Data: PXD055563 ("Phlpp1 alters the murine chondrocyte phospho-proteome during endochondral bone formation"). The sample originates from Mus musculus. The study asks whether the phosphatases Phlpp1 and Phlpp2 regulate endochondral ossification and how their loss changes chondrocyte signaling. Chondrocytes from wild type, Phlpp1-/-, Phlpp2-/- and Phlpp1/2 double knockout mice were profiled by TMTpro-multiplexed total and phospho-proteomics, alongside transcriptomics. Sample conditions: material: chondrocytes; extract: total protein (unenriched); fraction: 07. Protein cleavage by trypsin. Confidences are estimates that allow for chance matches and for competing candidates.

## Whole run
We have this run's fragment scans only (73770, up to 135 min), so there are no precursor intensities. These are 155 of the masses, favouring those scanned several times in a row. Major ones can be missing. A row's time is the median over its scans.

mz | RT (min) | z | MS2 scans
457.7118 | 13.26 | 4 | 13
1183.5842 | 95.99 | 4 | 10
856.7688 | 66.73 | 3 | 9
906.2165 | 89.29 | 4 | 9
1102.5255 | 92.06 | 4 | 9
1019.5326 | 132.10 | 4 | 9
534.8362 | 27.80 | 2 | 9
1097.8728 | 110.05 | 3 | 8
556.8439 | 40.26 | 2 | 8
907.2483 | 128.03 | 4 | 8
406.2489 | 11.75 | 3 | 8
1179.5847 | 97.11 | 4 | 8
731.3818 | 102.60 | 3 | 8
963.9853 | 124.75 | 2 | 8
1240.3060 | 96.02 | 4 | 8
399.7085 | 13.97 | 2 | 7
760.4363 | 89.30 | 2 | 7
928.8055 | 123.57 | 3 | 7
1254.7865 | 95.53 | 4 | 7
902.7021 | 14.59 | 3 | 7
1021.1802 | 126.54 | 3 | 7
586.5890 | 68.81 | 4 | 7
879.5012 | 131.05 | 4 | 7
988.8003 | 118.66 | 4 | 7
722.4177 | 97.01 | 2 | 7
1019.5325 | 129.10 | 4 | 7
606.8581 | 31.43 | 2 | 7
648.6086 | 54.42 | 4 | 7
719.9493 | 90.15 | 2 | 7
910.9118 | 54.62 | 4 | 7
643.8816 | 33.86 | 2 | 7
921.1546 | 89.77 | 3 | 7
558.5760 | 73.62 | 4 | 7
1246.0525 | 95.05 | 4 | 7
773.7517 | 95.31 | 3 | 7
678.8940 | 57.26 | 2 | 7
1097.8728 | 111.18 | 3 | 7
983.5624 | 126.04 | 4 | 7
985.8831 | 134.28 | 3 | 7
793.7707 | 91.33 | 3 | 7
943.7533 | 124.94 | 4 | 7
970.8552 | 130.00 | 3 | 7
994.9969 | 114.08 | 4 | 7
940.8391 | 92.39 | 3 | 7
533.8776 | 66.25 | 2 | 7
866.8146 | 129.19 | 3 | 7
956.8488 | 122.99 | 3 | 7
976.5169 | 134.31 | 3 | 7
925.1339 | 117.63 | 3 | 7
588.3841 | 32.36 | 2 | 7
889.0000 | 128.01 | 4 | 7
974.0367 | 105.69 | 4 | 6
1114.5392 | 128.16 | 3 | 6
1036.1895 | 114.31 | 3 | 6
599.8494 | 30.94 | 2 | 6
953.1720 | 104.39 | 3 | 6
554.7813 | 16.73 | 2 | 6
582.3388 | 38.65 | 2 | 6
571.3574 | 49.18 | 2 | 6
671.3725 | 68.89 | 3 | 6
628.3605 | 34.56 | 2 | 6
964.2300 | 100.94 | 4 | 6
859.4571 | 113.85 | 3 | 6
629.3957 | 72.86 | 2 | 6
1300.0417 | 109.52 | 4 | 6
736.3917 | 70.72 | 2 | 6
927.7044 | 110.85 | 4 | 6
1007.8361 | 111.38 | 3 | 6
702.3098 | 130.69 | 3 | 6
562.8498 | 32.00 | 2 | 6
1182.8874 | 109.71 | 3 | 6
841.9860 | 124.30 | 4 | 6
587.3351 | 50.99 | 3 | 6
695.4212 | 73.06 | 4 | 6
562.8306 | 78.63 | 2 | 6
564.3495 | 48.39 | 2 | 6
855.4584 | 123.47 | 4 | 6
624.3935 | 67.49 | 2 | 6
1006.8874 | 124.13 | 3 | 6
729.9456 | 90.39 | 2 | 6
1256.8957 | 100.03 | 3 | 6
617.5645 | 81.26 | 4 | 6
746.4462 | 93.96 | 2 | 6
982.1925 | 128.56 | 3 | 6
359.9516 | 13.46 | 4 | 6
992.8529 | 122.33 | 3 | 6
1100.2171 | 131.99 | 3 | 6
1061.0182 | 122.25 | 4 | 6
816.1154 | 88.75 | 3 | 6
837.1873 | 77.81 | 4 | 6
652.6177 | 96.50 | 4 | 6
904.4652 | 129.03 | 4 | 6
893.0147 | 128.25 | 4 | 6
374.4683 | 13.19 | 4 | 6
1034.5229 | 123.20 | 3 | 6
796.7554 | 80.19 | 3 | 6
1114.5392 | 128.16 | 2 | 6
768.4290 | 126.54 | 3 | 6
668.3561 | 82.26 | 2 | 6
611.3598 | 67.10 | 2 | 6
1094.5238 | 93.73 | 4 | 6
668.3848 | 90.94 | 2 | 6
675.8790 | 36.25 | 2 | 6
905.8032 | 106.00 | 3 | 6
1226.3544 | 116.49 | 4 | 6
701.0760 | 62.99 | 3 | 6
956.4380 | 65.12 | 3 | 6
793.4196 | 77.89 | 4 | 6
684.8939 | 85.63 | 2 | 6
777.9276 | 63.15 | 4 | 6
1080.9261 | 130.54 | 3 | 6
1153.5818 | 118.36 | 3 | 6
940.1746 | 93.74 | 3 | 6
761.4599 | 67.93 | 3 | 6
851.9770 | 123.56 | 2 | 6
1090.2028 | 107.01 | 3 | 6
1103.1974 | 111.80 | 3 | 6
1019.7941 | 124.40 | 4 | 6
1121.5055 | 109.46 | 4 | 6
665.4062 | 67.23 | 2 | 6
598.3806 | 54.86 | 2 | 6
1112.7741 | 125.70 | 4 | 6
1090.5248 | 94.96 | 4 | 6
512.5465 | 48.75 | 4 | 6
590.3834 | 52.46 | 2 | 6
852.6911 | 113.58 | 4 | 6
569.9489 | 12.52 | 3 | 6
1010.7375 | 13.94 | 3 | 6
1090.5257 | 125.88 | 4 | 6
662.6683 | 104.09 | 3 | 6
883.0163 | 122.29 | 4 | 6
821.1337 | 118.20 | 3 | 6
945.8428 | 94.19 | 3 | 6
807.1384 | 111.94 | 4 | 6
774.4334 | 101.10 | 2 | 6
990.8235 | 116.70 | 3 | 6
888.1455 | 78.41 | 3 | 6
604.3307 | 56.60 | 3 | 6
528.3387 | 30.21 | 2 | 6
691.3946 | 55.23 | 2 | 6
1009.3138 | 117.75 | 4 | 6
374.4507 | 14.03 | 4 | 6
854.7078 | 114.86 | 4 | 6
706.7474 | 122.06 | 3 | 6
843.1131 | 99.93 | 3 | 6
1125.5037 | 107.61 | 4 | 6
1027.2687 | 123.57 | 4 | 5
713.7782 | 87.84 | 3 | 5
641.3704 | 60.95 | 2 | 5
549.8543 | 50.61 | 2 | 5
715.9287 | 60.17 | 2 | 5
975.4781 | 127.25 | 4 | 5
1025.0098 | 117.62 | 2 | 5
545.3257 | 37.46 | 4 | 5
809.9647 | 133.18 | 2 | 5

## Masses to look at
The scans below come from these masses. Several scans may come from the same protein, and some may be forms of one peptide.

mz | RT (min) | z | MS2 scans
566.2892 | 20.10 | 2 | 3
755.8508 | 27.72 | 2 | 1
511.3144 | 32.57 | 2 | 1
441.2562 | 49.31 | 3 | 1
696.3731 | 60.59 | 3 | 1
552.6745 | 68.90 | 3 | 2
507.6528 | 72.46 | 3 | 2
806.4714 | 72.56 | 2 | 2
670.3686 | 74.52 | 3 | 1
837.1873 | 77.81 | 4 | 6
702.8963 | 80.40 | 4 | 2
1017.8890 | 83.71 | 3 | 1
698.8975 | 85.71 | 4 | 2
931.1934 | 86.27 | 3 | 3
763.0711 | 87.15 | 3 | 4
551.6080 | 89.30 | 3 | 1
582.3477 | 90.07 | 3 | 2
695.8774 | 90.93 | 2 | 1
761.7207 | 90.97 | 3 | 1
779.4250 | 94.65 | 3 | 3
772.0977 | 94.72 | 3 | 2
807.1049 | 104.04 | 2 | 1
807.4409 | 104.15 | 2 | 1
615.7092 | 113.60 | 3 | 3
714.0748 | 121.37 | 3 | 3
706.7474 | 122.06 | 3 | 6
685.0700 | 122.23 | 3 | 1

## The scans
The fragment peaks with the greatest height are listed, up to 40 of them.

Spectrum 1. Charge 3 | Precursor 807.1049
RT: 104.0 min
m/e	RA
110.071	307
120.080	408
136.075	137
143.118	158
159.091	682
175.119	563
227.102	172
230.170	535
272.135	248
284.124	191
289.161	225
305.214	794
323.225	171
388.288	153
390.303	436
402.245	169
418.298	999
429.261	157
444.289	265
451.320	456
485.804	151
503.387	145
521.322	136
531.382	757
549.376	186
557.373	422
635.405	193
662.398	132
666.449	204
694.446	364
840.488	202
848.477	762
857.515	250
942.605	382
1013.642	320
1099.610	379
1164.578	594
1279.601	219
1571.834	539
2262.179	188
Assignment: [TMTpro]-RIPEGIAVDGGSDWFLLNR
Posterior probability: 0.99
Protein: Xylosyltransferase 1 (Xylt1, Q811B1)
Fragment annotation: 120.080 [immonium F], 159.091 [immonium W], 175.119 [y1], 227.102 [int. PE], 272.135 [y2-NH3], 284.124 [int. PEG], 289.161 [y2], 305.214 [cleaved tag], 402.245 [y3], 429.261 [b5^2], 485.804 [b6^2], 521.322 [b7^2], 557.373 [b2-NH3], 662.398 [y5], 840.488 [b5-NH3], 848.477 [y6], 857.515 [b5], 1164.578 [y10], 1279.601 [y11], 1571.834 [b13]

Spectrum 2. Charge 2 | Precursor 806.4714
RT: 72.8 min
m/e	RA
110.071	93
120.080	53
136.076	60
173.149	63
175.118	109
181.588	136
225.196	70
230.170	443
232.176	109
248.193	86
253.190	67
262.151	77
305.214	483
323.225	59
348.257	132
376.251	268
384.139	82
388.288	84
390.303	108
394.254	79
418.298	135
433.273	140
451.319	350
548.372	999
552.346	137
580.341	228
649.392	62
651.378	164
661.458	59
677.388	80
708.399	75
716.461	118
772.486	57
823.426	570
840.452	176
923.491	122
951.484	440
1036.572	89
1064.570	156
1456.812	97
Assignment: [TMTpro]-AGFAGDQIPK[TMTpro]
Posterior probability: 0.99
Protein: Alpha-centractin (Actr1a, P61164) (or a close relative)
Fragment annotation: 120.080 [immonium F], 305.214 [cleaved tag], 348.257 [a1], 376.251 [b1], 433.273 [b2], 451.319 [y1], 548.372 [y2], 552.346 [a3], 580.341 [b3], 651.378 [b4], 661.458 [y3], 708.399 [b5], 772.486 [y4-NH3], 823.426 [b6], 923.491 [a7], 951.484 [b7], 1036.572 [a8], 1064.570 [b8]

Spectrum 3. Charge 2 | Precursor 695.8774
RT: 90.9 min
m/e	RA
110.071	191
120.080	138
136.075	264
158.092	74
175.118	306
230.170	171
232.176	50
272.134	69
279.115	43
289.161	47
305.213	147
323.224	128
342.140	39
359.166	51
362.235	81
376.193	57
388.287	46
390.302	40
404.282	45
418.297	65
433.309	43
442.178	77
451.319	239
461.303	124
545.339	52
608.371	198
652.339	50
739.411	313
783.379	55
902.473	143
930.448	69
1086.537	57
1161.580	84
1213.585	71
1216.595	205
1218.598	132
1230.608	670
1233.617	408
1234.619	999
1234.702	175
Assignment: [TMTpro]-GVFMYISNR
Posterior probability: 0.99
Protein: Procollagen-lysine,2-oxoglutarate 5-dioxygenase 2 (Plod2, Q9R0B9)
Fragment annotation: 120.080 [immonium F], 136.075 [immonium Y], 158.092 [y1-NH3], 175.118 [y1], 272.134 [y2-NH3], 289.161 [y2], 305.213 [cleaved tag], 359.166 [y3-NH3], 362.235 [b1], 376.193 [y3], 433.309 [a2], 442.178 [int. FMY], 461.303 [b2], 608.371 [b3], 652.339 [y5], 739.411 [b4], 783.379 [y6], 902.473 [b5], 930.448 [y7]

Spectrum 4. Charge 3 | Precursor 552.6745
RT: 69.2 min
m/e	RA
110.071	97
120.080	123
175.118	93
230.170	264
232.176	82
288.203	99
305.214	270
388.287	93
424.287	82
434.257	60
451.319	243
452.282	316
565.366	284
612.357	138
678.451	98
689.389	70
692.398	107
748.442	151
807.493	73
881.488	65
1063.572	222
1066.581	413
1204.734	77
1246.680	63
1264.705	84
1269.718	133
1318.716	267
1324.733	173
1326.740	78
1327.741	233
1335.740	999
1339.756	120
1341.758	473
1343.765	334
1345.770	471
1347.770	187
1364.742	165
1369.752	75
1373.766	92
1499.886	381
Assignment: [TMTpro]-FLIEQNRK[TMTpro]
Posterior probability: 0.98
Protein: Procollagen-lysine,2-oxoglutarate 5-dioxygenase 2 (Plod2, Q9R0B9)
Fragment annotation: 120.080 [immonium F], 305.214 [cleaved tag], 424.287 [a1], 451.319 [y1], 452.282 [b1], 565.366 [b2], 678.451 [b3], 807.493 [b4], 1204.734 [y7]

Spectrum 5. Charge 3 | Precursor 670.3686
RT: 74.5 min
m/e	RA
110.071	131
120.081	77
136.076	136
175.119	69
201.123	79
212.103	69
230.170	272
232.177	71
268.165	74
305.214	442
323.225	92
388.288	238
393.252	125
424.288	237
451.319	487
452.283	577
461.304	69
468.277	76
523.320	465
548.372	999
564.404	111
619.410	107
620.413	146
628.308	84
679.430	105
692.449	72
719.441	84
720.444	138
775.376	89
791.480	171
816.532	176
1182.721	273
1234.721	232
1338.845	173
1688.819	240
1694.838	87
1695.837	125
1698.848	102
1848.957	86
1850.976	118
Assignment: [TMTpro]-YC[Carbamidomethyl]FPNYVGRPK[TMTpro]
Posterior probability: 0.99
Protein: Alpha-centractin (Actr1a, P61164) (or a close relative)
Fragment annotation: 120.081 [immonium F], 136.076 [immonium Y], 305.214 [cleaved tag], 451.319 [y1], 468.277 [b1], 548.372 [y2], 628.308 [b2], 775.376 [b3], 1234.721 [y8]

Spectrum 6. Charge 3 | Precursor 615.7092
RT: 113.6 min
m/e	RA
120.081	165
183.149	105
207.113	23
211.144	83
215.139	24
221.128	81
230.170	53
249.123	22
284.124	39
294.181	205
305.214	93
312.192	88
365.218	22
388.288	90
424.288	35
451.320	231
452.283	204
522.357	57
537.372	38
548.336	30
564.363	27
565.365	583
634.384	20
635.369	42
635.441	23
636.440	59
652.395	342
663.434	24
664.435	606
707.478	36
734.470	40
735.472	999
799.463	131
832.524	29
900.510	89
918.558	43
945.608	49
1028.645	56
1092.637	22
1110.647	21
Assignment: [TMTpro]-FLVAPLTFSNK[TMTpro]
Posterior probability: 0.99
Protein: Xylosyltransferase 1 (Xylt1, Q811B1)
Fragment annotation: 120.081 [immonium F], 183.149 [int. PL-CO], 211.144 [int. PL], 215.139 [int. LT], 221.128 [int. TF-CO], 249.123 [int. TF], 294.181 [int. PLT-H2O], 305.214 [cleaved tag], 312.192 [int. PLT], 424.288 [a1], 451.320 [y1], 452.283 [b1], 537.372 [a2], 548.336 [y2-NH3], 565.365 [b2], 634.384 [y3-H2O], 635.369 [y3-NH3], 636.440 [a3], 652.395 [y3], 664.435 [b3], 707.478 [a4], 735.472 [b4], 799.463 [y4], 832.524 [b5], 900.510 [y5], 945.608 [b6], 1028.645 [b7-H2O], 1092.637 [y7-H2O], 1110.647 [y7]

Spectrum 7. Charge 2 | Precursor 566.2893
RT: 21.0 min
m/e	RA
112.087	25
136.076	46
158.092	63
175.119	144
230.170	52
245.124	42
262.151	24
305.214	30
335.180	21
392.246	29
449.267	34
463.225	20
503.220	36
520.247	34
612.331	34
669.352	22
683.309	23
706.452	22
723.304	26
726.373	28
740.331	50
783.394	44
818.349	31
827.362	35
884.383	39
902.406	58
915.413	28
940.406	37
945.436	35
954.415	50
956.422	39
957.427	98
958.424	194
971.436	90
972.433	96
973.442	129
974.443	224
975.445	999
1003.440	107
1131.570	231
Assignment: [TMTpro]-YGSGGGSSR
Posterior probability: 0.95
Protein: Keratin, type II cytoskeletal 1b (Krt77, Q6IFZ6) (or a close relative), a common contaminant
Fragment annotation: 112.087 [immonium R-NH3], 136.076 [immonium Y], 158.092 [y1-NH3], 175.119 [y1], 245.124 [y2-NH3], 262.151 [y2], 305.214 [cleaved tag], 463.225 [y5], 503.220 [y6-NH3], 520.247 [y6], 612.331 [b3], 669.352 [b4], 726.373 [b5], 783.394 [b6], 1131.570 [parent]

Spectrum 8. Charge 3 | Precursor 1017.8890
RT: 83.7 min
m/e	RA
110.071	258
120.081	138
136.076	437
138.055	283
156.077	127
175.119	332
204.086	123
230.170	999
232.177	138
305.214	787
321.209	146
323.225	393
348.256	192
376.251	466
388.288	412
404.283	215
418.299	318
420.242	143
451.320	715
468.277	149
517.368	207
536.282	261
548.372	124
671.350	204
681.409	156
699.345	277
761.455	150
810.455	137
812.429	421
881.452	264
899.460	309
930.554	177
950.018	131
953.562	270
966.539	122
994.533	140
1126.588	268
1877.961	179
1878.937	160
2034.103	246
Assignment: [TMTpro]-AC[Carbamidomethyl]YLSINPQK[TMTpro]DETLETEK[TMTpro]
Posterior probability: 0.99
Protein: Alpha-centractin (Actr1a, P61164)
Fragment annotation: 136.076 [immonium Y], 305.214 [cleaved tag], 348.256 [a1], 376.251 [b1], 451.320 [y1], 536.282 [b2], 671.350 [a3], 681.409 [y3], 699.345 [b3], 810.455 [y4], 812.429 [b4], 881.452 [b5-H2O], 899.460 [b5], 950.018 [b11^2], 994.533 [b6-H2O], 1126.588 [b7]

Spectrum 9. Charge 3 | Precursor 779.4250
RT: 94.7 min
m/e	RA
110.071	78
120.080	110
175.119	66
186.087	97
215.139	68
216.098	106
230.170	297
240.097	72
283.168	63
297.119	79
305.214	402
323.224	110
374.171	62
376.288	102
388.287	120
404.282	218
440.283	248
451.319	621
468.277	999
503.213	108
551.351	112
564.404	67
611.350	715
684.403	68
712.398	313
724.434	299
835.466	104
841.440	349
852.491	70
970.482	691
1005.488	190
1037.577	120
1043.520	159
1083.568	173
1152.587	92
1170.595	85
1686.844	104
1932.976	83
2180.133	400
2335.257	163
Assignment: [TMTpro]-VFVGGLSPDTSEEQIK[TMTpro] + a sodium ion in place of a proton (+21.982 Da) (site open)
Posterior probability: 0.40
Protein: Heterogeneous nuclear ribonucleoprotein D-like (Hnrnpdl, Q9Z130), if the peptide is right
Fragment annotation: 120.080 [immonium F], 305.214 [cleaved tag], 376.288 [a1], 404.282 [b1], 451.319 [y1], 551.351 [b2], 564.404 [y2], 1686.844 [y13], 1932.976 [y15]

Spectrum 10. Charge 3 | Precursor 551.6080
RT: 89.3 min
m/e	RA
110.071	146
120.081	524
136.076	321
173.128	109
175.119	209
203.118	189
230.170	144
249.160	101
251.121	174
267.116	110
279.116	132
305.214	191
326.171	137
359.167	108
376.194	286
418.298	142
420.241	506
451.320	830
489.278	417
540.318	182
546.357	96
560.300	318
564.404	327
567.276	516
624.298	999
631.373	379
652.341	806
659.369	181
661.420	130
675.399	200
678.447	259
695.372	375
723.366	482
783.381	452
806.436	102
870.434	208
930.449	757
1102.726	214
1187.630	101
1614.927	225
Relative to scan 3, this peptide measures about 262.06 Da heavier. Recurring here: that scan's y1, y3, y5, y6 and y7. Moved by the same mass: that scan's b1 to 624.298 (b3 here), b2 to 723.366 (b4 here), b3 to 870.434 (b5 here).
Assignment: [TMTpro]-DM[Oxidation]GVFMYISNR
Posterior probability: 0.99
Protein: Procollagen-lysine,2-oxoglutarate 5-dioxygenase 2 (Plod2, Q9R0B9)
Fragment annotation: 120.081 [immonium F], 136.076 [immonium Y], 175.119 [y1], 251.121 [int. FM-CO], 279.116 [int. FM], 305.214 [cleaved tag], 359.167 [y3-NH3], 376.194 [y3], 420.241 [b1], 489.278 [y4], 560.300 [b3-CH4SO], 567.276 [b2], 624.298 [b3], 652.341 [y5], 659.369 [b4-CH4SO], 695.372 [a4], 723.366 [b4], 783.381 [y6], 806.436 [b5-CH4SO], 870.434 [b5], 930.449 [y7]

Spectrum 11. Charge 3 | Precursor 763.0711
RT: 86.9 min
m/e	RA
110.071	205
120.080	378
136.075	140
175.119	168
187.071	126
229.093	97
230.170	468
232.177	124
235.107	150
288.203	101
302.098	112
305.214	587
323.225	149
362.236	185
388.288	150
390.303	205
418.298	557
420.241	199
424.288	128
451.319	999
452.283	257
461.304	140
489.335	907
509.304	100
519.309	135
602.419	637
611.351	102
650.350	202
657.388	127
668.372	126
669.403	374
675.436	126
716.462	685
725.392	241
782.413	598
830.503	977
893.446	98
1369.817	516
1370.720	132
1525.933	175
Assignment: [TMTpro]-IALNNVGEDFQGGGC[Carbamidomethyl]K[TMTpro]
Posterior probability: 0.99
Protein: Procollagen-lysine,2-oxoglutarate 5-dioxygenase 2 (Plod2, Q9R0B9)
Fragment annotation: 120.080 [immonium F], 187.071 [int. GE], 229.093 [int. NN], 302.098 [int. GED], 305.214 [cleaved tag], 390.303 [a1], 418.298 [b1], 451.319 [y1], 489.335 [b2], 602.419 [b3], 611.351 [y2], 668.372 [y3], 716.462 [b4], 725.392 [y4], 782.413 [y5], 830.503 [b5], 893.446 [y6-NH3]

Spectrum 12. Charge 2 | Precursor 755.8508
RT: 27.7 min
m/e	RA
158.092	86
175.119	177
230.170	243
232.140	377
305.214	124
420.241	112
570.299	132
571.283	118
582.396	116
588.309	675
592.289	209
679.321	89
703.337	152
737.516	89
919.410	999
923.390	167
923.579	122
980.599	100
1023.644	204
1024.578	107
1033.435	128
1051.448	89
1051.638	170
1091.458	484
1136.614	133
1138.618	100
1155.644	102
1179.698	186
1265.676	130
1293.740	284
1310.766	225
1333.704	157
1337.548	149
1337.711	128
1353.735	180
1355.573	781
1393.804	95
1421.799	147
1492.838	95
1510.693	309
Assignment: [TMTpro]-DGN[Deamidated]SEDQVEGR
Posterior probability: 0.99
Protein: Protein phosphatase 1 regulatory subunit 1B (Ppp1r1b, Q60829)
Fragment annotation: 158.092 [y1-NH3], 175.119 [y1], 232.140 [y2], 305.214 [cleaved tag], 420.241 [b1], 570.299 [y5-H2O], 571.283 [y5-NH3], 588.309 [y5], 592.289 [b3], 679.321 [b4], 703.337 [y6], 919.410 [y8], 923.390 [b6], 1033.435 [b7-H2O], 1051.448 [b7], 1091.458 [y10], 1510.693 [parent]

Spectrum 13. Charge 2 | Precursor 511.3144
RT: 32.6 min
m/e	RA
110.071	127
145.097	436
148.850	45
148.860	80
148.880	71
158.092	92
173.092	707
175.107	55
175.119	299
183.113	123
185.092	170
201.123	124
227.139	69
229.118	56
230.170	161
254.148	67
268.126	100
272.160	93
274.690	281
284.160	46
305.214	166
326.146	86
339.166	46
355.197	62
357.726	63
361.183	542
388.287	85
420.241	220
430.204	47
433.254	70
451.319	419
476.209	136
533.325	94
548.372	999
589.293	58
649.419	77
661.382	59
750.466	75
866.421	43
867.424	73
Assignment: TAVTTPK[TMTpro]
Posterior probability: 0.98
Protein: Active breakpoint cluster region-related protein (Abr, Q5SSL4)
Fragment annotation: 145.097 [a2], 173.092 [b2], 183.113 [int. VT-H2O], 201.123 [int. VT], 254.148 [b3-H2O], 272.160 [b3], 305.214 [cleaved tag], 355.197 [b4-H2O], 451.319 [y1], 548.372 [y2], 649.419 [y3], 750.466 [y4]

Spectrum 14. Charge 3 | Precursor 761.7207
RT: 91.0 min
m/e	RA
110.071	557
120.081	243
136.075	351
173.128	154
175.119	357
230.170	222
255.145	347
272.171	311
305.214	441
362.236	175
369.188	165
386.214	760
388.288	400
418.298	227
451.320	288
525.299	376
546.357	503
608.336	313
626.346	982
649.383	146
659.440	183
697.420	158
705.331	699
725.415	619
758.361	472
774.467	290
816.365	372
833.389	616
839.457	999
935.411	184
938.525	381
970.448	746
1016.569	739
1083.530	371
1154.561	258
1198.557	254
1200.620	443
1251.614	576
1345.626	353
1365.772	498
Assignment: [TMTpro]-GYTVNVFDIHQGFDNPR
Posterior probability: 0.99
Protein: Sterol-4-alpha-carboxylate 3-dehydrogenase, decarboxylating (Nsdhl, Q9R1J0)
Fragment annotation: 110.071 [immonium H], 120.081 [immonium F], 136.075 [immonium Y], 175.119 [y1], 255.145 [y2-NH3], 272.171 [y2], 305.214 [cleaved tag], 362.236 [b1], 369.188 [y3-NH3], 386.214 [y3], 525.299 [b2], 608.336 [b3-H2O], 626.346 [b3], 697.420 [a4], 705.331 [y6], 725.415 [b4], 816.365 [y7-NH3], 833.389 [y7], 839.457 [b5], 938.525 [b6], 970.448 [y8], 1083.530 [y9], 1198.557 [y10], 1200.620 [b8], 1345.626 [y11]

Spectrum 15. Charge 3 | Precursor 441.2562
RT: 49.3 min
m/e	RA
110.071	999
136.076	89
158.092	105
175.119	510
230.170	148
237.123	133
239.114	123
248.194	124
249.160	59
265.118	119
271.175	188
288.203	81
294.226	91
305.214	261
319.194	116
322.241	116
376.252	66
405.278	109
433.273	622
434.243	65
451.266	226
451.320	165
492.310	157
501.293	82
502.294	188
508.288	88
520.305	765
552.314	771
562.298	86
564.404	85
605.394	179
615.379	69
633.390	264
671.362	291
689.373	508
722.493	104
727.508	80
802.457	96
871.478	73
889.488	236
Assignment: [TMTpro]-QSLHTYLR
Posterior probability: 0.99
Protein: Nucleolar protein 56 (Nop56, Q9D6Z1)
Fragment annotation: 110.071 [immonium H], 136.076 [immonium Y], 158.092 [y1-NH3], 175.119 [y1], 237.123 [int. TY-CO], 239.114 [int. HT], 265.118 [int. TY], 271.175 [y2-NH3], 288.203 [y2], 305.214 [cleaved tag], 405.278 [a1], 433.273 [b1], 434.243 [y3-NH3], 451.266 [y3], 492.310 [a2], 502.294 [b2-H2O], 520.305 [b2], 552.314 [y4], 605.394 [a3], 615.379 [b3-H2O], 633.390 [b3], 671.362 [y5-H2O], 689.373 [y5], 802.457 [y6], 871.478 [y7-H2O], 889.488 [y7]

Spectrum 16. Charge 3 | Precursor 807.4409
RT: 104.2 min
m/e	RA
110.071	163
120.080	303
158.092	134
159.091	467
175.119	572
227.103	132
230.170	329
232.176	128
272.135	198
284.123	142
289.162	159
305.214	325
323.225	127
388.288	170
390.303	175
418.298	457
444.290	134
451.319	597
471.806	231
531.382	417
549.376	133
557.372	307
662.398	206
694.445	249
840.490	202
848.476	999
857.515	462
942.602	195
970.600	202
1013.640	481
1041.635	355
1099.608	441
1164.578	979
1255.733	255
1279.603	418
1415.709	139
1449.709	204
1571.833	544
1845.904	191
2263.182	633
Assignment: [TMTpro]-RIPEGIAVDGGSDWFLLNR isolated at M+1
Posterior probability: 0.99
Protein: Xylosyltransferase 1 (Xylt1, Q811B1)
Fragment annotation: 120.080 [immonium F], 158.092 [y1-NH3], 159.091 [immonium W], 175.119 [y1], 227.103 [int. PE], 272.135 [y2-NH3], 284.123 [int. PEG], 289.162 [y2], 305.214 [cleaved tag], 557.372 [b2-NH3], 662.398 [y5], 840.490 [b5-NH3], 848.476 [y6], 857.515 [b5], 942.602 [a6], 970.600 [b6], 1013.640 [a7], 1041.635 [b7], 1164.578 [y10], 1255.733 [b9], 1279.603 [y11], 1449.709 [y13], 1571.833 [b13], 1845.904 [y17]

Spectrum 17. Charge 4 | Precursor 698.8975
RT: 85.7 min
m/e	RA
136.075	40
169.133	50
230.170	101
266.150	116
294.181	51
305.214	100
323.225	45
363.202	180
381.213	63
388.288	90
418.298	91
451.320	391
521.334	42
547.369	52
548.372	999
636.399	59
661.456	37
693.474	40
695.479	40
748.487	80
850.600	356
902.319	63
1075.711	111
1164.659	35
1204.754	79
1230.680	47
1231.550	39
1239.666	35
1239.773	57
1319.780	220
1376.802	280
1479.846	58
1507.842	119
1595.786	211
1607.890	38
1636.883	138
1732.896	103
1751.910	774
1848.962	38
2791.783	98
Assignment: [TMTpro]-LK[TMTpro]PQEN[Deamidated]GMEDPPVSLPK[TMTpro]
Posterior probability: 0.99
Protein: Nucleolar protein 56 (Nop56, Q9D6Z1)
Fragment annotation: 294.181 [int. PPV], 305.214 [cleaved tag], 381.213 [int. PPVS], 418.298 [b1], 451.320 [y1], 521.334 [y7^2], 548.372 [y2], 661.456 [y3], 748.487 [y4], 850.600 [b2], 1075.711 [b4], 1204.754 [b5], 1319.780 [b6], 1376.802 [b7], 1479.846 [a8], 1507.842 [b8], 1636.883 [b9], 1751.910 [b10], 1848.962 [b11]

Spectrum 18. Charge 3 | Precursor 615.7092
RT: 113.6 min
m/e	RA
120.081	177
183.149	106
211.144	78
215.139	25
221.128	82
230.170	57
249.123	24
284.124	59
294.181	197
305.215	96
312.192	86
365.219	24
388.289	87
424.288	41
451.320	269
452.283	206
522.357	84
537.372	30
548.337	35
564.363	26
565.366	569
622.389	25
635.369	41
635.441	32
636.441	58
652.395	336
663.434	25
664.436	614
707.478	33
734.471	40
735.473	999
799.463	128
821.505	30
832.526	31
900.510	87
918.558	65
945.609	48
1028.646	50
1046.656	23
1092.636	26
Same precursor as scan 6 and at about the same time. Shared peaks include that scan's b3, b4, b5, b6, y1, y3, y4 and y5.
Assignment: [TMTpro]-FLVAPLTFSNK[TMTpro]
Posterior probability: 0.99
Protein: Xylosyltransferase 1 (Xylt1, Q811B1)
Fragment annotation: 120.081 [immonium F], 183.149 [int. PL-CO], 211.144 [int. PL], 215.139 [int. LT], 221.128 [int. TF-CO], 249.123 [int. TF], 294.181 [int. PLT-H2O], 305.215 [cleaved tag], 312.192 [int. PLT], 424.288 [a1], 451.320 [y1], 452.283 [b1], 537.372 [a2], 548.337 [y2-NH3], 565.366 [b2], 635.369 [y3-NH3], 636.441 [a3], 652.395 [y3], 664.436 [b3], 707.478 [a4], 735.473 [b4], 799.463 [y4], 832.526 [b5], 900.510 [y5], 945.609 [b6], 1028.646 [b7-H2O], 1046.656 [b7], 1092.636 [y7-H2O]

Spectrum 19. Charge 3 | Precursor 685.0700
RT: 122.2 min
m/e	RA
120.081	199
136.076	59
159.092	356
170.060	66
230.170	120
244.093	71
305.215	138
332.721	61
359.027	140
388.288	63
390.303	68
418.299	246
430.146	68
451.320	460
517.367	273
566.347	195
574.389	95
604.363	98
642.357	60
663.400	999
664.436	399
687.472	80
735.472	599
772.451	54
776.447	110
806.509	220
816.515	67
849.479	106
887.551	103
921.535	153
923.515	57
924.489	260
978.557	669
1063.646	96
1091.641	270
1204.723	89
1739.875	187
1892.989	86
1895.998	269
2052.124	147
Assignment: [TMTpro]-IVFAADGLLWPDK[TMTpro]
Posterior probability: 0.99
Protein: Procollagen-lysine,2-oxoglutarate 5-dioxygenase 2 (Plod2, Q9R0B9)
Fragment annotation: 120.081 [immonium F], 159.092 [immonium W], 244.093 [int. ADG], 305.215 [cleaved tag], 390.303 [a1], 418.299 [b1], 451.320 [y1], 517.367 [b2], 566.347 [y2], 663.400 [y3], 664.436 [b3], 735.472 [b4], 806.509 [b5], 849.479 [y4], 921.535 [b6], 978.557 [b7], 1063.646 [a8], 1091.641 [b8], 1204.723 [b9]

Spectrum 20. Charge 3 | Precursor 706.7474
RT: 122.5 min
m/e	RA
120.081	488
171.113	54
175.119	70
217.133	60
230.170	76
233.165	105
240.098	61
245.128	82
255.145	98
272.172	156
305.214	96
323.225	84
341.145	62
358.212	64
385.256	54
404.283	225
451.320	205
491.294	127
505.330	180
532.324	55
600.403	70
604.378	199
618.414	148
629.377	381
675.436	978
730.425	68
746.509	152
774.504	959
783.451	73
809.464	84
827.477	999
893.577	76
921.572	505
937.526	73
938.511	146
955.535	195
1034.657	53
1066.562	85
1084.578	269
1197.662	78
Assignment: [TMTpro]-VTLGVFIEQPTPFLPR
Posterior probability: 0.99
Protein: Procollagen-lysine,2-oxoglutarate 5-dioxygenase 2 (Plod2, Q9R0B9)
Fragment annotation: 120.081 [immonium F], 171.113 [int. LG], 175.119 [y1], 217.133 [int. PF-CO], 245.128 [int. PF], 255.145 [y2-NH3], 272.172 [y2], 305.214 [cleaved tag], 358.212 [int. PFL], 385.256 [y3], 404.283 [b1], 505.330 [b2], 532.324 [y4], 600.403 [b3-H2O], 618.414 [b3], 629.377 [y5], 675.436 [b4], 730.425 [y6], 746.509 [a5], 774.504 [b5], 809.464 [y7-H2O], 827.477 [y7], 893.577 [a6], 921.572 [b6], 937.526 [y8-H2O], 938.511 [y8-NH3], 955.535 [y8], 1034.657 [b7], 1066.562 [y9-H2O], 1084.578 [y9], 1197.662 [y10]

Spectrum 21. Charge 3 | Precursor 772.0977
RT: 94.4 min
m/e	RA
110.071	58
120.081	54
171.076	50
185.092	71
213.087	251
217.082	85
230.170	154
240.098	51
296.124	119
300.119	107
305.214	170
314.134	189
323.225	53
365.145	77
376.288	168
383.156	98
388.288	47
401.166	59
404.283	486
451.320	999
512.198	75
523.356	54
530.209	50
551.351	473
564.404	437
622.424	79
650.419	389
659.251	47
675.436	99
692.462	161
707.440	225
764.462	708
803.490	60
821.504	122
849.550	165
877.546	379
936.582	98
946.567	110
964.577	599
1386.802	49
Assignment: [TMTpro]-VFVGGLSPDTSEEQIK[TMTpro]
Posterior probability: 0.99
Protein: Heterogeneous nuclear ribonucleoprotein D-like (Hnrnpdl, Q9Z130)
Fragment annotation: 120.081 [immonium F], 185.092 [int. SP], 213.087 [int. PD], 217.082 [int. DT], 296.124 [int. PDT-H2O], 300.119 [int. SPD], 305.214 [cleaved tag], 314.134 [int. PDT], 376.288 [a1], 401.166 [int. SPDT], 404.283 [b1], 451.320 [y1], 523.356 [a2], 530.209 [int. PDTSE], 551.351 [b2], 564.404 [y2], 622.424 [a3], 650.419 [b3], 659.251 [int. PDTSEE], 675.436 [y3-NH3], 692.462 [y3], 707.440 [b4], 764.462 [b5], 803.490 [y4-H2O], 821.504 [y4], 849.550 [a6], 877.546 [b6], 936.582 [a7], 946.567 [b7-H2O], 964.577 [b7]

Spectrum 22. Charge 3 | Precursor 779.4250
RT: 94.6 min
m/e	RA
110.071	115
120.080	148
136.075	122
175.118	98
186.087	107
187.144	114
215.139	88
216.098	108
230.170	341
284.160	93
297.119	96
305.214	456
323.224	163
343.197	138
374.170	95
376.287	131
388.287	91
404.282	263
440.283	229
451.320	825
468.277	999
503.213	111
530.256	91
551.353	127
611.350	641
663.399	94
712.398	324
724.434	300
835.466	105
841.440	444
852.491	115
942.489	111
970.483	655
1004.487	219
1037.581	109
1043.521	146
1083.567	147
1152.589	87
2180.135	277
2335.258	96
Assignment: [TMTpro]-VFVGGLSPDTSEEQIK[TMTpro] + a sodium ion in place of a proton (+21.982 Da) (site open)
Posterior probability: 0.40
Protein: Heterogeneous nuclear ribonucleoprotein D-like (Hnrnpdl, Q9Z130), if the peptide is right
Fragment annotation: 120.080 [immonium F], 305.214 [cleaved tag], 376.287 [a1], 404.282 [b1], 451.320 [y1], 551.353 [b2], 1037.581 [y6]

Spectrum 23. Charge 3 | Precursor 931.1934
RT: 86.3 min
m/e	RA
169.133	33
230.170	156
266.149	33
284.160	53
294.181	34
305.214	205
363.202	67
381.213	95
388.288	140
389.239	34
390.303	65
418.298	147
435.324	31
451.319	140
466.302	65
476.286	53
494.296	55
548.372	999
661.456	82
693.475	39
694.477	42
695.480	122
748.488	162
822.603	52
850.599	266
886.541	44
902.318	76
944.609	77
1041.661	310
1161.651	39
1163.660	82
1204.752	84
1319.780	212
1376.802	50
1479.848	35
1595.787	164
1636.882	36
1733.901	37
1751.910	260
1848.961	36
Compared with scan 17, this peptide measures about 1.00 Da lighter. Shared peaks include that scan's b1, b2, b5, y1, y2, y3 and y4.
Assignment: [TMTpro]-LK[TMTpro]PQENGMEDPPVSLPK[TMTpro]
Posterior probability: 0.90
Protein: Nucleolar protein 56 (Nop56, Q9D6Z1)
Fragment annotation: 266.149 [int. PVS-H2O], 284.160 [int. PVS], 294.181 [int. PPV], 305.214 [cleaved tag], 381.213 [int. PPVS], 390.303 [a1], 418.298 [b1], 451.319 [y1], 494.296 [int. PPVSL], 548.372 [y2], 661.456 [y3], 748.488 [y4], 822.603 [a2], 850.599 [b2], 944.609 [y6], 1041.661 [y7], 1204.752 [b5], 1733.901 [b10-NH3]

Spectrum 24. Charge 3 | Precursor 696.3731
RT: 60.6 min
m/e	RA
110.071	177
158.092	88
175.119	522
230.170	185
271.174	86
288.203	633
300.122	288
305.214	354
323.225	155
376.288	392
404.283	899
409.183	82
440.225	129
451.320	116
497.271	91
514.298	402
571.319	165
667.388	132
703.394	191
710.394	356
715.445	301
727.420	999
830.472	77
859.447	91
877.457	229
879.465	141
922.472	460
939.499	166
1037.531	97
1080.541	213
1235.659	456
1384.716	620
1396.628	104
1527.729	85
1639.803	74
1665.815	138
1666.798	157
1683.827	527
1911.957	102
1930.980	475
Assignment: [TMTpro]-VPSDSSLGTPDGRPELR
Posterior probability: 0.99
Protein: Cdc42-interacting protein 4 (Trip10, Q8CJ53)
Fragment annotation: 158.092 [y1-NH3], 175.119 [y1], 271.174 [y2-NH3], 288.203 [y2], 305.214 [cleaved tag], 376.288 [a1], 404.283 [b1], 440.225 [int. GRPE], 497.271 [y4-NH3], 514.298 [y4], 703.394 [b4], 710.394 [y6-NH3], 727.420 [y6], 859.447 [b6-H2O], 877.457 [b6], 922.472 [y8-NH3], 939.499 [y8], 1080.541 [y10-NH3], 1384.716 [y13], 1665.815 [y16-H2O], 1666.798 [y16-NH3], 1683.827 [y16]

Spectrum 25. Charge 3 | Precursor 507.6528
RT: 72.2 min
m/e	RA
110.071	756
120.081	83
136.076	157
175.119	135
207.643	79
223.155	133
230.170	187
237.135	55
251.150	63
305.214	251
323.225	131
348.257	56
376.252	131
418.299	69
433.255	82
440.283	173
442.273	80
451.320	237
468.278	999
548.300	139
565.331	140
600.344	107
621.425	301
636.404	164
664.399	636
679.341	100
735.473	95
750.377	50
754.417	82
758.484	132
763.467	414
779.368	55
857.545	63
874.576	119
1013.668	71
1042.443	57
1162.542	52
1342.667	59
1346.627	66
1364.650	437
Assignment: [TMTpro]-YPVVHIGK[TMTpro]
Posterior probability: 0.99
Protein: Procollagen-lysine,2-oxoglutarate 5-dioxygenase 2 (Plod2, Q9R0B9)
Fragment annotation: 110.071 [immonium H], 136.076 [immonium Y], 223.155 [int. HI-CO], 237.135 [int. VH], 251.150 [int. HI], 305.214 [cleaved tag], 433.255 [int. PVVH], 440.283 [a1], 451.320 [y1], 468.278 [b1], 565.331 [b2], 621.425 [y3], 636.404 [a3], 664.399 [b3], 735.473 [a4], 758.484 [y4], 763.467 [b4], 857.545 [y5]

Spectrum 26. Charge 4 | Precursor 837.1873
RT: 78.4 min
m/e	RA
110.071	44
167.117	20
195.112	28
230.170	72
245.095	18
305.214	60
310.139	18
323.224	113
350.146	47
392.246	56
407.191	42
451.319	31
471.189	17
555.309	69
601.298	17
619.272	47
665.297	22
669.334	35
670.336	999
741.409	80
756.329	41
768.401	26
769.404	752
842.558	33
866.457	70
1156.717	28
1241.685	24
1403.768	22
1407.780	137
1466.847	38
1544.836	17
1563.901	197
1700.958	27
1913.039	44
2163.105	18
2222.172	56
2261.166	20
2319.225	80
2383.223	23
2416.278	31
Assignment: no peptide assigned

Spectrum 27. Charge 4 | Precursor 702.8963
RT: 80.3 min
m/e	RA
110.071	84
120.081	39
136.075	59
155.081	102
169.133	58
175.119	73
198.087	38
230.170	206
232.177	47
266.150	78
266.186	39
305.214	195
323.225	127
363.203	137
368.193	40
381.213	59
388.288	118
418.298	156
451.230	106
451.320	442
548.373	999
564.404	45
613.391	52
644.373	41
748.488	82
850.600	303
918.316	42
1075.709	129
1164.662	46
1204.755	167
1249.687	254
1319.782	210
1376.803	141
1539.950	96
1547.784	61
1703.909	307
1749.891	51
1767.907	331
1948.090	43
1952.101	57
Compared with scan 17, the neutral mass is about 16.00 Da heavier. Shared peaks include that scan's b2, b4, b5, b6, b7, y1, y2 and y4. Shifted by that mass: that scan's b10 to 1767.907.
Assignment: [TMTpro]-LK[TMTpro]PQEN[Deamidated]GM[Oxidation]EDPPVSLPK[TMTpro]
Posterior probability: 0.95
Protein: Nucleolar protein 56 (Nop56, Q9D6Z1)
Fragment annotation: 305.214 [cleaved tag], 381.213 [int. PPVS], 418.298 [b1], 451.320 [y1], 548.373 [y2], 748.488 [y4], 850.600 [b2], 1075.709 [b4], 1204.755 [b5], 1319.782 [b6], 1376.803 [b7], 1703.909 [b10-CH4SO], 1749.891 [b10-H2O], 1767.907 [b10]

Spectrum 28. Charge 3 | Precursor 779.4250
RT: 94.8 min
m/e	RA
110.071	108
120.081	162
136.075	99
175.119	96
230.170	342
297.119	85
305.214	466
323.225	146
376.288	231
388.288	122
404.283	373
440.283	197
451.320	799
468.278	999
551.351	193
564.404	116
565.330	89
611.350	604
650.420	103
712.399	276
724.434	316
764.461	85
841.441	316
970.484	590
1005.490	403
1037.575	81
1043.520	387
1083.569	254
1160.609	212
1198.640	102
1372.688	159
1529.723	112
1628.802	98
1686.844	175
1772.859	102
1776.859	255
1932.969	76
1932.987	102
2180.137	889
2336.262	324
Compared with scan 21, this peptide measures about 21.98 Da heavier. Recurring here: that scan's b1, b2, b3, b5, y1 and y2.
Assignment: [TMTpro]-VFVGGLSPDTSEEQIK[TMTpro] with a sodium ion in place of a proton (+21.982 Da) (unlocalised)
Posterior probability: 0.90
Protein: Heterogeneous nuclear ribonucleoprotein D-like (Hnrnpdl, Q9Z130)
Fragment annotation: 120.081 [immonium F], 305.214 [cleaved tag], 376.288 [a1], 404.283 [b1], 451.320 [y1], 551.351 [b2], 564.404 [y2], 650.420 [b3], 764.461 [b5], 1037.575 [y6], 1198.640 [b9], 1372.688 [y9], 1686.844 [y13], 1772.859 [b14], 1932.987 [y15], 2336.262 [parent]

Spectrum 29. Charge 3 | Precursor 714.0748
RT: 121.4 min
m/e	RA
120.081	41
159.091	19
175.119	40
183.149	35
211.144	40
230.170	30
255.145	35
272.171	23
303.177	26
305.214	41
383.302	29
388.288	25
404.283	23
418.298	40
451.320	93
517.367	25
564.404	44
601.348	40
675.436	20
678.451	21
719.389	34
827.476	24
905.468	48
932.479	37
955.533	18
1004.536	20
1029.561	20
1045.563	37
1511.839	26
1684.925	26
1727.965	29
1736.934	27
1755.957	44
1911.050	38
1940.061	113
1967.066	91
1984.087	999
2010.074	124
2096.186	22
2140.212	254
Assignment: [TMTpro]-VTLGVFIEQPTPFLPR and a sodium ion in place of a proton (+21.982 Da), position not fixed by the fragments
Posterior probability: 0.40
Protein: Procollagen-lysine,2-oxoglutarate 5-dioxygenase 2 (Plod2, Q9R0B9), if the peptide is right
Fragment annotation: 120.081 [immonium F], 175.119 [y1], 255.145 [y2-NH3], 272.171 [y2], 305.214 [cleaved tag], 404.283 [b1], 675.436 [b4], 827.476 [y7], 955.533 [y8], 1511.839 [b11], 1727.965 [a13], 1736.934 [y15], 1755.957 [b13], 2140.212 [parent]

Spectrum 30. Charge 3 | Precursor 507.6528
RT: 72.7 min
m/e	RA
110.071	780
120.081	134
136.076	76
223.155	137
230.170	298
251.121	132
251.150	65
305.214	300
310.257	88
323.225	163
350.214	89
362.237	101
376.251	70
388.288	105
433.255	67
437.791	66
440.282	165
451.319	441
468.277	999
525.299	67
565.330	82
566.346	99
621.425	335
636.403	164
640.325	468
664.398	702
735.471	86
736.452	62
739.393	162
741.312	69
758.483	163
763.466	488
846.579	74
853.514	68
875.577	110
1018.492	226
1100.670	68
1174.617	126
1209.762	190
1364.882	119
Same precursor as scan 25. Recurring here: scan 25's b1, b2, b3, b4, y1, y3 and y4.
Assignment: [TMTpro]-YPVVHIGK[TMTpro]
Posterior probability: 0.99
Protein: Procollagen-lysine,2-oxoglutarate 5-dioxygenase 2 (Plod2, Q9R0B9)
Fragment annotation: 110.071 [immonium H], 136.076 [immonium Y], 223.155 [int. HI-CO], 251.150 [int. HI], 305.214 [cleaved tag], 433.255 [int. PVVH], 440.282 [a1], 451.319 [y1], 468.277 [b1], 565.330 [b2], 621.425 [y3], 636.403 [a3], 664.398 [b3], 735.471 [a4], 758.483 [y4], 763.466 [b4]

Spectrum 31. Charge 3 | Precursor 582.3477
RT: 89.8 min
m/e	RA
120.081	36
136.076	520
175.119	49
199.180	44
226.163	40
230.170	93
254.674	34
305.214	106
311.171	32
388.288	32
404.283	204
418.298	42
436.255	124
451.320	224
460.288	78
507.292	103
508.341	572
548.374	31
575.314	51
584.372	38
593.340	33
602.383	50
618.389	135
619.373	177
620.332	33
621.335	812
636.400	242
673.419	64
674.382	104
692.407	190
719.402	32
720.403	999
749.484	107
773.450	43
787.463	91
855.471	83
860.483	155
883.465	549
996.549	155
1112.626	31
Assignment: [TMTpro]-MANVYLIQGK[TMTpro]
Posterior probability: 0.99
Protein: Procollagen-lysine,2-oxoglutarate 5-dioxygenase 2 (Plod2, Q9R0B9)
Fragment annotation: 136.076 [immonium Y], 226.163 [y1^2], 254.674 [y2^2], 305.214 [cleaved tag], 436.255 [b1], 451.320 [y1], 507.292 [b2], 508.341 [y2], 593.340 [a3], 618.389 [y3-H2O], 619.373 [y3-NH3], 621.335 [b3], 636.400 [y3], 692.407 [a4], 720.403 [b4], 749.484 [y4], 855.471 [a5], 883.465 [b5], 996.549 [b6]

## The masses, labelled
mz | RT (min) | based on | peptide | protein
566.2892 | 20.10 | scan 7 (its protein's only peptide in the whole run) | [TMTpro]-YGSGGGSSR | Krt77 (or a close relative), a contaminant (rests on one peptide)
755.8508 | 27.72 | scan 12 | [TMTpro]-DGN[Deamidated]SEDQVEGR | Ppp1r1b
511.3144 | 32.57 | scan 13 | TAVTTPK[TMTpro] | Abr
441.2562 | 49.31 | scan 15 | [TMTpro]-QSLHTYLR | Nop56
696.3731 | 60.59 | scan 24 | [TMTpro]-VPSDSSLGTPDGRPELR | Trip10
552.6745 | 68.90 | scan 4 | [TMTpro]-FLIEQNRK[TMTpro] | Plod2
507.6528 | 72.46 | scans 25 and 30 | [TMTpro]-YPVVHIGK[TMTpro] | Plod2
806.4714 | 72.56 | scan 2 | [TMTpro]-AGFAGDQIPK[TMTpro] | Actr1a (or a close relative)
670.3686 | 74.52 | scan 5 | [TMTpro]-YC[Carbamidomethyl]FPNYVGRPK[TMTpro] | Actr1a (or a close relative)
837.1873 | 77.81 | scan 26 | unknown | -
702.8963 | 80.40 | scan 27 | [TMTpro]-LK[TMTpro]PQEN[Deamidated]GM[Oxidation]EDPPVSLPK[TMTpro] | Nop56
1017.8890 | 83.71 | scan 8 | [TMTpro]-AC[Carbamidomethyl]YLSINPQK[TMTpro]DETLETEK[TMTpro] | Actr1a
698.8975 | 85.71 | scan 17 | [TMTpro]-LK[TMTpro]PQEN[Deamidated]GMEDPPVSLPK[TMTpro] | Nop56
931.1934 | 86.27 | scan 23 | [TMTpro]-LK[TMTpro]PQENGMEDPPVSLPK[TMTpro] | Nop56
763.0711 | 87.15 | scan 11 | [TMTpro]-IALNNVGEDFQGGGC[Carbamidomethyl]K[TMTpro] | Plod2
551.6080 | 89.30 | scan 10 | [TMTpro]-DM[Oxidation]GVFMYISNR | Plod2
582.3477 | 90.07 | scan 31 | [TMTpro]-MANVYLIQGK[TMTpro] | Plod2
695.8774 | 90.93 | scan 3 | [TMTpro]-GVFMYISNR | Plod2
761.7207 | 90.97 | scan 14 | [TMTpro]-GYTVNVFDIHQGFDNPR | Nsdhl
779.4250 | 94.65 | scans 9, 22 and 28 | [TMTpro]-VFVGGLSPDTSEEQIK[TMTpro] with a sodium ion in place of a proton (+21.982 Da); the site is not settled | Hnrnpdl
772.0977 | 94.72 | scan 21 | [TMTpro]-VFVGGLSPDTSEEQIK[TMTpro] | Hnrnpdl
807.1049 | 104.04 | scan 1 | [TMTpro]-RIPEGIAVDGGSDWFLLNR | Xylt1
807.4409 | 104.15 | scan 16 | [TMTpro]-RIPEGIAVDGGSDWFLLNR isolated at M+1 | Xylt1
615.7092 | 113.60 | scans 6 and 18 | [TMTpro]-FLVAPLTFSNK[TMTpro] | Xylt1
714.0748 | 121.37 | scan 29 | [TMTpro]-VTLGVFIEQPTPFLPR plus a sodium ion in place of a proton (+21.982 Da), site not determined (only a guess) | Plod2, if the peptide is right
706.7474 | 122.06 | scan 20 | [TMTpro]-VTLGVFIEQPTPFLPR | Plod2
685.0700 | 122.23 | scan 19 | [TMTpro]-IVFAADGLLWPDK[TMTpro] | Plod2

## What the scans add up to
- Scans 1, 6, 16 and 18: 2 peptides of Xylosyltransferase 1 (Xylt1, Q811B1). These scans cover residues 476-494 and 831-841 of its 953 residues.
- Scans 2, 5 and 8: 3 peptides of Alpha-centractin (Actr1a, P61164). These scans cover residues 23-43 and 221-238 of its 376 residues. 2 of the peptides could also come from a close relative.
- Scans 3, 4, 10, 11, 19, 20, 25, 30 and 31: 8 peptides of Procollagen-lysine,2-oxoglutarate 5-dioxygenase 2 (Plod2, Q9R0B9). These scans cover residues 136-148, 154-161, 298-313, 405-412, 461-470, 499-509 and 676-691 of its 737 residues. Scan 29 may belong here too.
- Scans 15, 17, 23 and 27: 2 peptides of Nucleolar protein 56 (Nop56, Q9D6Z1). These scans cover residues 279-286 and 484-500 of its 580 residues.